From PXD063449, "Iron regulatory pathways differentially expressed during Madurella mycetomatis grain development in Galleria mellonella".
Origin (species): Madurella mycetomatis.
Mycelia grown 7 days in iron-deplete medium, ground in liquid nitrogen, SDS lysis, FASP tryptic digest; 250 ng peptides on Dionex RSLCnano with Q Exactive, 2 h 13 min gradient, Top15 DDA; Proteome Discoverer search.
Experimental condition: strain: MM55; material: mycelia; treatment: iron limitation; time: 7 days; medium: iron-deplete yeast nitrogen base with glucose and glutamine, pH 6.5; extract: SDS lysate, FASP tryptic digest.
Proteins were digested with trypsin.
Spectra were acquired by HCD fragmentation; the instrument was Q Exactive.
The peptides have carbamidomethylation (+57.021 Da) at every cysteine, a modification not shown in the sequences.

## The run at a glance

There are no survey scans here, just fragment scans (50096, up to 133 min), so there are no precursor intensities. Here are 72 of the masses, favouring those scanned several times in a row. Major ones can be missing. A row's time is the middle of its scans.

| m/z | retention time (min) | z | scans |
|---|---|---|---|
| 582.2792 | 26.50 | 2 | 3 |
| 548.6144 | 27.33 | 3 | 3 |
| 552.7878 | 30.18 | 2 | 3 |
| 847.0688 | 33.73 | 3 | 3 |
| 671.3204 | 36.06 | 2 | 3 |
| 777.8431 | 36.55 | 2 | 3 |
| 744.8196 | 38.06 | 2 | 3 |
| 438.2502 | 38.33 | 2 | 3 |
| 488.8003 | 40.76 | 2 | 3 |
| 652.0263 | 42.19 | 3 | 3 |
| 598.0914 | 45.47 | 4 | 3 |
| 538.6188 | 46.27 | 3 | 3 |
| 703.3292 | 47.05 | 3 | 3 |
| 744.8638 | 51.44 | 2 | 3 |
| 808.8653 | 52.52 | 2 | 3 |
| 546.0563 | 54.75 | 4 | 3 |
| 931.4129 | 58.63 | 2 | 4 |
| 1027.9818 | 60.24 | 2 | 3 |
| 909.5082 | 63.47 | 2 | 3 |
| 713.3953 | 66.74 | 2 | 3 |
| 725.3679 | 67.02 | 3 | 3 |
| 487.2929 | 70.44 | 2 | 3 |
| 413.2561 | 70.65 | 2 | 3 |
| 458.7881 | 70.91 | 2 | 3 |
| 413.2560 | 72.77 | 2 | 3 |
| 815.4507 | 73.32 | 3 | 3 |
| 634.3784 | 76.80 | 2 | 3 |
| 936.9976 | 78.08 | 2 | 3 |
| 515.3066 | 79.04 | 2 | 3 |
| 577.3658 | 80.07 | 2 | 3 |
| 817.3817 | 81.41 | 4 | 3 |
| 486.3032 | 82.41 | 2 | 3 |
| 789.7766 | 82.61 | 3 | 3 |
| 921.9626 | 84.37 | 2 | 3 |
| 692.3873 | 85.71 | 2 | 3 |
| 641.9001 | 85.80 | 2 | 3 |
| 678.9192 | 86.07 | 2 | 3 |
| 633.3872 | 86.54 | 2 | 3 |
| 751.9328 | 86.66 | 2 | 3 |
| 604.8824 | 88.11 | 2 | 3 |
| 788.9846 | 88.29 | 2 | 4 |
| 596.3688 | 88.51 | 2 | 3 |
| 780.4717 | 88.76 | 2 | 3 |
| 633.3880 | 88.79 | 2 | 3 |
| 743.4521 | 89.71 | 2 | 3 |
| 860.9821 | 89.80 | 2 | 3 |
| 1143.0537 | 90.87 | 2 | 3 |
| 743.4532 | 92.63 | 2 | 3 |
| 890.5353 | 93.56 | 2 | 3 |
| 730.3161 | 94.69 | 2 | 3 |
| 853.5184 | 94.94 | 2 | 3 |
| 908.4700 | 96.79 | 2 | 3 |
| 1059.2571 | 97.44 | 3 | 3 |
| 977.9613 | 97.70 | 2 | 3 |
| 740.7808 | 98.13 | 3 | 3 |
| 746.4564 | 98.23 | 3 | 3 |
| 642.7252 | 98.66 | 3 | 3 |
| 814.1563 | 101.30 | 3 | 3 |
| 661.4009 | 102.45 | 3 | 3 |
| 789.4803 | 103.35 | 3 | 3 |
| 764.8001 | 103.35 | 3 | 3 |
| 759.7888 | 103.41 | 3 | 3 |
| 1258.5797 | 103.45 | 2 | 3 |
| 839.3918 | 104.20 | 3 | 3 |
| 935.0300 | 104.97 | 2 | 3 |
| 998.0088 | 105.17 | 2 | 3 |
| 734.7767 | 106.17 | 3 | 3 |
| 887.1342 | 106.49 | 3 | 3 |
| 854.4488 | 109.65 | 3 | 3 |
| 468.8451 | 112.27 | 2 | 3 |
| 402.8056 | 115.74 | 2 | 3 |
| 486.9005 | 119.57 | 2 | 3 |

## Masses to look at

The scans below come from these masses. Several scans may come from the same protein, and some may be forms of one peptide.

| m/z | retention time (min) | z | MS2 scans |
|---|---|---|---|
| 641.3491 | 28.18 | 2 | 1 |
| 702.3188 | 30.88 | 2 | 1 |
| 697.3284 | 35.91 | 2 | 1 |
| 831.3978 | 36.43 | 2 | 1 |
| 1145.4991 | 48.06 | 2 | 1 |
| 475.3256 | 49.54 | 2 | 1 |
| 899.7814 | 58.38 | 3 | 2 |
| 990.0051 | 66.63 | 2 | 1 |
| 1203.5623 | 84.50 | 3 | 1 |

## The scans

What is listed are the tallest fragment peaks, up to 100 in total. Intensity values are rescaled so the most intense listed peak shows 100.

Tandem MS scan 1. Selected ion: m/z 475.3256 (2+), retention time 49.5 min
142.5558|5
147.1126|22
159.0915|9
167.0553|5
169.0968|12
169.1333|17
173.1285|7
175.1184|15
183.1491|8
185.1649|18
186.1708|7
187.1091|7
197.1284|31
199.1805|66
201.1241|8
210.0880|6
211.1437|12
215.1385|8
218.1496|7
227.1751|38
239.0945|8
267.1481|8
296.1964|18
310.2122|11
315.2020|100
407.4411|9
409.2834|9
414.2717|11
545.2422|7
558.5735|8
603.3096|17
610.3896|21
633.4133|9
Peak identities: 147.1126 = y1+ +K | 218.1496 = y2+ +A | 315.2020 = y3+ +P | 414.2717 = y4+ +V | 610.3896 = y6+ +PV | 227.1751 = b2+ +IL | 201.1241 = y2-NH3+ | 199.1805 = a2+ | 169.0968 = int PA | 169.1333 = int PV-CO | 183.1491 = int LP-CO | 197.1284 = int PV | 211.1437 = int LP | 296.1964 = int PVV | 310.2122 = int LPV | 409.2834 = int LPVV
Matches:
1. ILLPVVPAK	99%
Protein: Oxidoreductase AflY (MMYC01_207502, A0A175VVG1)

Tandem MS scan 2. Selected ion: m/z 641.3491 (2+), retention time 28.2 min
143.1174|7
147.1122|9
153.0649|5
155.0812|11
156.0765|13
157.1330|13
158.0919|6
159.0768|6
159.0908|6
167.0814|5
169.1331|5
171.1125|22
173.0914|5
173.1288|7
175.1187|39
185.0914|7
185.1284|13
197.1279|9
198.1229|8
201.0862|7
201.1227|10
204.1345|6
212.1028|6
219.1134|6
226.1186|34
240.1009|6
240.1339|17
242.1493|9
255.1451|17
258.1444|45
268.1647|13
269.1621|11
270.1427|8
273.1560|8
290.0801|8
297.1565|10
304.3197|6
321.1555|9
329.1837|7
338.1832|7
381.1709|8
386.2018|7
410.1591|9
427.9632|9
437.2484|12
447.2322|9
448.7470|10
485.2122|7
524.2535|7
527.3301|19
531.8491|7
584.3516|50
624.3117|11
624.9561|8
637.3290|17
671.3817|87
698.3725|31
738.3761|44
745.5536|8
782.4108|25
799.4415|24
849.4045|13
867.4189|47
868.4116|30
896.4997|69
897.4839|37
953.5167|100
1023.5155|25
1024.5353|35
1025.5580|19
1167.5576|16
Peak identities: 175.1187 = y1+ +R | 527.3301 = y5+ | 584.3516 = y6+ +G | 671.3817 = y7+ +S | 799.4415 = y8+ +Q | 896.4997 = y9+ +P | 448.7470 = y9++ | 953.5167 = y10+ +G | 258.1444 = b3+ +SGL | 329.1837 = b4+ +A | 386.2018 = b5+ +G | 158.0919 = y1-NH3+ | 782.4108 = y8-NH3+ | 240.1339 = b3-H2O+ | 155.0812 = int GP | 157.1330 = int LA-CO | 185.1284 = int LA | 198.1229 = int PQ-CO | 226.1186 = int PQ | 242.1493 = int GLA | 297.1565 = int GPAA
Matches:
1. SGLAGPQSGPAALR	99%
Protein: Uncharacterized protein (MMYC01_206861, A0A175VZ19)
Probable co-eluting peptide: LGSGVETAEVYR, 2+, precursor 640.83. Ions: 171.1125 = b2+ | 338.1832 = y2+ | 437.2484 = y3+ | 637.3290 = y5+ | 738.3761 = y6+ | 867.4189 = y7+ | 1023.5155 = y9+ | 1167.5576 = y11+

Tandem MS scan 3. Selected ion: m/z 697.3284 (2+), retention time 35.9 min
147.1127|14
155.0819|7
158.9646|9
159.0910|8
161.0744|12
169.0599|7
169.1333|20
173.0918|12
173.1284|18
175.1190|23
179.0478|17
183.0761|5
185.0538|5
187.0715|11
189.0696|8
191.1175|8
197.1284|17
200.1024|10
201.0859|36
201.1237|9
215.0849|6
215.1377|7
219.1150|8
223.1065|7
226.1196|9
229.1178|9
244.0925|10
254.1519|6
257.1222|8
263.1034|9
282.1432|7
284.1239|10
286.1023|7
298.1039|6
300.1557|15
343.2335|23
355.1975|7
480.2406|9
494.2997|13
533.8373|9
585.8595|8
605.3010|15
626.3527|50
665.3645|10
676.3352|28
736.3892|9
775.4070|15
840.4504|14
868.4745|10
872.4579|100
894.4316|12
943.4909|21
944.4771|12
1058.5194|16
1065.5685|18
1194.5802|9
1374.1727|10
Peak identities: 175.1190 = y1+ +R | 605.3010 = y5+ | 676.3352 = y6+ +A | 775.4070 = y7+ +V | 872.4579 = y8+ +P | 943.4909 = y9+ +A | 1058.5194 = y10+ +D | 189.0696 = b2+ +GM | 161.0744 = a2+ | 284.1239 = int DAP
Matches:
1. GMFDAPVAQQSSR	99%
Protein: Uncharacterized protein (MMYC01_206861, A0A175VZ19)

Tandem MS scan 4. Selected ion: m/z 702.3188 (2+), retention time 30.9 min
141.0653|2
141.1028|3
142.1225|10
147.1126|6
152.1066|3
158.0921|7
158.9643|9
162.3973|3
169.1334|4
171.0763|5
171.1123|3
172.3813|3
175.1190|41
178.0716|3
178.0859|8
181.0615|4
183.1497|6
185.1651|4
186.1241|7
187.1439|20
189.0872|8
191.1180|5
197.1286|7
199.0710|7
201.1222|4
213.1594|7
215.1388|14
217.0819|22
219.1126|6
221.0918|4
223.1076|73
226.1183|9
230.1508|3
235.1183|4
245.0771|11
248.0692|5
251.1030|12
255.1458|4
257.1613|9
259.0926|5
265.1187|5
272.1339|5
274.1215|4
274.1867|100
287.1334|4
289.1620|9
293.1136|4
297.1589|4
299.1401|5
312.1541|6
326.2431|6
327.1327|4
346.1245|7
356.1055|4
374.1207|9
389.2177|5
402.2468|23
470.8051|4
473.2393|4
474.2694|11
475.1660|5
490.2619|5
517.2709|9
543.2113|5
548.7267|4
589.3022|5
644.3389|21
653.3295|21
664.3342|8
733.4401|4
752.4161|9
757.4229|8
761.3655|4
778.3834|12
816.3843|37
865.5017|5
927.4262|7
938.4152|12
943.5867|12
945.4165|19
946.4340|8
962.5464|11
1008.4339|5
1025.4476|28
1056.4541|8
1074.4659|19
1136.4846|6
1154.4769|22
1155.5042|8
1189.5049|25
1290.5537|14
Peak identities: 175.1190 = y1+ +R | 274.1867 = y2+ +V | 389.2177 = y3+ +D | 490.2619 = y4+ +T | 653.3295 = y5+ +Y | 816.3843 = y6+ +Y | 945.4165 = y7+ +E | 1074.4659 = y8+ +E | 1189.5049 = y9+ +D | 1290.5537 = y10+ +T | 215.1388 = b2+ +IT | 158.0921 = y1-NH3+ | 257.1613 = y2-NH3+ | 473.2393 = y4-NH3+ | 927.4262 = y7-H2O+ | 1056.4541 = y8-H2O+ | 197.1286 = b2-H2O+ | 312.1541 = b3-H2O+ | 187.1439 = a2+ | 346.1245 = int TDE | 374.1207 = int DEE | 475.1660 = int TDEE | 543.2113 = int YYTD
Matches:
1. ITDEEYYTDVR	99%
Protein: 5-methylthioadenosine/S-adenosylhomocysteine deaminase (MMYC01_209063, A0A175VRM6)

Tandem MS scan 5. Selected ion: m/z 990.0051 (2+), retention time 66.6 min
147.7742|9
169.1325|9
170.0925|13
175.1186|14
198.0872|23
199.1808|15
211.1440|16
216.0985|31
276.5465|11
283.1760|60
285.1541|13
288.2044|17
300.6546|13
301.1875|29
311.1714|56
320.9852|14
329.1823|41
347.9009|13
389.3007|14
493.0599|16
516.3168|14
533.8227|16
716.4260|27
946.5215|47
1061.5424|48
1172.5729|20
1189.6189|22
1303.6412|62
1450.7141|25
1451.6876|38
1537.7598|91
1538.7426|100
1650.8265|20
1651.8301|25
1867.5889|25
Peak identities: 175.1186 = y1+ +R | 288.2044 = y2+ +I | 516.3168 = y4+ +EV | 716.4260 = y6+ +SL | 946.5215 = y8+ +TE | 1061.5424 = y9+ +D | 1189.6189 = y10+ +Q | 1303.6412 = y11+ +N | 1450.7141 = y12+ +F | 1537.7598 = y13+ +S | 1650.8265 = y14+ +I | 216.0985 = b3+ +GGT | 329.1823 = b4+ +I | 1172.5729 = y10-NH3+ | 198.0872 = b3-H2O+ | 311.1714 = b4-H2O+ | 301.1875 = a4+ | 1651.8301 = y14+ 13C
Matches:
1. GGTIISFNQDTESLEVIR	99%
Protein: 5-methylthioadenosine/S-adenosylhomocysteine deaminase (MMYC01_209063, A0A175VRM6)

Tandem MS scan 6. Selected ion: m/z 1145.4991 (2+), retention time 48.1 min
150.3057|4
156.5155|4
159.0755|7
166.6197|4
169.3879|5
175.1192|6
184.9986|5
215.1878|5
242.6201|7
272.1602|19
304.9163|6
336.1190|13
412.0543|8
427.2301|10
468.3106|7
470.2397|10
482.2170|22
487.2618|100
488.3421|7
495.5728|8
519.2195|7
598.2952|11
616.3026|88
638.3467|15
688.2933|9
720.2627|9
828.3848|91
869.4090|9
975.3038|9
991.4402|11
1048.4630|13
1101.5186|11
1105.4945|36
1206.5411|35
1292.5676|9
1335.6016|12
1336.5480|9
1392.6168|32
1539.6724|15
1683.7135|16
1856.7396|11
Peak identities: 175.1192 = y1+ +R | 487.2618 = y5+ | 616.3026 = y6+ +E | 828.3848 = y8+ +PD | 991.4402 = y9+ +Y | 1048.4630 = y10+ +G | 1105.4945 = y11+ +G | 1206.5411 = y12+ +T | 1335.6016 = y13+ +E | 1392.6168 = y14+ +G | 1539.6724 = y15+ +F | 1683.7135 = y17+ +GS | 159.0755 = b2+ +SA | 272.1602 = b3+ +L | 470.2397 = y5-NH3+ | 598.2952 = y6-H2O+ | 688.2933 = y14-NH3++ | 336.1190 = int YGD
Matches:
1. SALYGDGSFGETGGYPDEPGASR	99%
Protein: Uncharacterized protein (MMYC01_206861, A0A175VZ19)

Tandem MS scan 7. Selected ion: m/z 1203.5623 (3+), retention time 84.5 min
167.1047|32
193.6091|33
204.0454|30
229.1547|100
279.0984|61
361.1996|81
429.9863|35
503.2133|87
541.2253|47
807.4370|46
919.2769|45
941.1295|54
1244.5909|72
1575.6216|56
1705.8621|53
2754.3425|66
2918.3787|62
Peak identities: 361.1996 = y2+ +WR | 1244.5909 = y10+ | 503.2133 = b4+
Matches:
1. [Gln->pyro-Glu]-QLYDIYDEESKQLEPWKESPSEIVQDDWR	60%
2. something unlisted	40%
Protein: Oxidoreductase AflY (MMYC01_207502, A0A175VVG1), if the peptide is right

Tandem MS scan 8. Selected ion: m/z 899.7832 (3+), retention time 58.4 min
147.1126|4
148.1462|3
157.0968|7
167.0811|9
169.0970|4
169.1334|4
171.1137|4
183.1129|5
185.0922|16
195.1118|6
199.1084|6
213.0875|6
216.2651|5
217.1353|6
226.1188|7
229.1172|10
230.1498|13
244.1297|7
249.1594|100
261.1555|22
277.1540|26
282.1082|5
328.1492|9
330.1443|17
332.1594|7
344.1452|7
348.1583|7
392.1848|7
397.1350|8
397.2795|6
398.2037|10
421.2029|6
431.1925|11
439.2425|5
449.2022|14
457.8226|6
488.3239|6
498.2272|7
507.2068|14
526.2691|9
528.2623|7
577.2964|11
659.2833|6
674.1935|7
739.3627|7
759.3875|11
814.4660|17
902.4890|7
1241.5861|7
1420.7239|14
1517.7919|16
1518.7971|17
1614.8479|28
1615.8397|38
Peak identities: 147.1126 = y1+ +K | 261.1555 = y2+ +N | 814.4660 = y7+ | 1420.7239 = y13+ | 1517.7919 = y14+ +P | 759.3875 = y14++ | 1614.8479 = y15+ +P | 277.1540 = b2+ +YL | 392.1848 = b3+ +D | 507.2068 = b4+ +D | 244.1297 = y2-NH3+ | 249.1594 = a2+ | 157.0968 = int PS-CO | 167.0811 = int PS-H2O | 171.1137 = int PT-CO | 185.0922 = int PS | 195.1118 = int PP | 199.1084 = int PT | 213.0875 = int DP | 229.1172 = int LD | 230.1498 = int TK | 328.1492 = int PTE | 332.1594 = int PFS | 344.1452 = int LDD | 449.2022 = int PSYT | 526.2691 = int PPPFS | 577.2964 = int PSYTK | 1518.7971 = y14+ 13C | 1615.8397 = y15+ 13C
Matches:
1. YLDDPSYTKPPPFSSTSPTELLNK	90%
Protein: Oxidoreductase AflY (MMYC01_207502, A0A175VVG1)

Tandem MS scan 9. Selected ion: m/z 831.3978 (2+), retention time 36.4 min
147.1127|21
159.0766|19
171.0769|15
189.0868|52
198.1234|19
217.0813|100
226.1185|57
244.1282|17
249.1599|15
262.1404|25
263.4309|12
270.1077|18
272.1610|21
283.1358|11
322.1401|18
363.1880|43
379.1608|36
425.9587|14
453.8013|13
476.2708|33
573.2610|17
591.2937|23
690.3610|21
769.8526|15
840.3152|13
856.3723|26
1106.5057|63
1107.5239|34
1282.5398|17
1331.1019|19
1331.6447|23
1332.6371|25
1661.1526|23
Peak identities: 147.1127 = y1+ +K | 262.1404 = y2+ +D | 363.1880 = y3+ +T | 476.2708 = y4+ +I | 591.2937 = y5+ +D | 690.3610 = y6+ +V | 1106.5057 = y10+ | 1331.6447 = y12+ +PQ | 217.0813 = b2+ +SE | 244.1282 = y2-H2O+ | 189.0868 = a2+ | 159.0766 = int GT | 198.1234 = int PQ-CO | 226.1185 = int PQ | 1332.6371 = y12+ 13C
Matches:
1. SELPQGTEEVDITDK with an M+1 precursor	99%
Protein: 5-methylthioadenosine/S-adenosylhomocysteine deaminase (MMYC01_209063, A0A175VRM6)

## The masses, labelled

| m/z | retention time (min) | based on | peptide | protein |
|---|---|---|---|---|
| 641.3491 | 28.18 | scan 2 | SGLAGPQSGPAALR | Uncharacterized protein (A0A175VZ19) |
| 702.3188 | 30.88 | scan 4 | ITDEEYYTDVR | 5-methylthioadenosine/S-adenosylhomocysteine deaminase (A0A175VRM6) |
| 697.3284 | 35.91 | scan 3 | GMFDAPVAQQSSR | Uncharacterized protein (A0A175VZ19) |
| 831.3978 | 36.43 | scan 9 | SELPQGTEEVDITDK with an M+1 precursor | 5-methylthioadenosine/S-adenosylhomocysteine deaminase (A0A175VRM6) |
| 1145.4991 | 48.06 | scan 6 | SALYGDGSFGETGGYPDEPGASR | Uncharacterized protein (A0A175VZ19) |
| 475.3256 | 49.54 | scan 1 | ILLPVVPAK | Oxidoreductase AflY (A0A175VVG1) |
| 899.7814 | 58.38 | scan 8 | YLDDPSYTKPPPFSSTSPTELLNK | Oxidoreductase AflY (A0A175VVG1) |
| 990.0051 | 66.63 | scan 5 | GGTIISFNQDTESLEVIR | 5-methylthioadenosine/S-adenosylhomocysteine deaminase (A0A175VRM6) |
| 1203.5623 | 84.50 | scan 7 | [Gln->pyro-Glu]-QLYDIYDEESKQLEPWKESPSEIVQDDWR (uncertain) | Oxidoreductase AflY (A0A175VVG1), if the peptide is right |

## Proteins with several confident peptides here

- Scans 1 and 8: 2 peptides of Oxidoreductase AflY (MMYC01_207502, A0A175VVG1). These scans cover residues 200-223 and 310-318 of its 412 residues. Scan 7 may belong here too.
- Scans 2, 3 and 6: 3 peptides of Uncharacterized protein (MMYC01_206861, A0A175VZ19). These scans cover residues 199-235 and 292-304 of its 418 residues.
- Scans 4, 5 and 9: 3 peptides of 5-methylthioadenosine/S-adenosylhomocysteine deaminase (MMYC01_209063, A0A175VRM6). These scans cover residues 28-45, 67-81 and 443-453 of its 508 residues.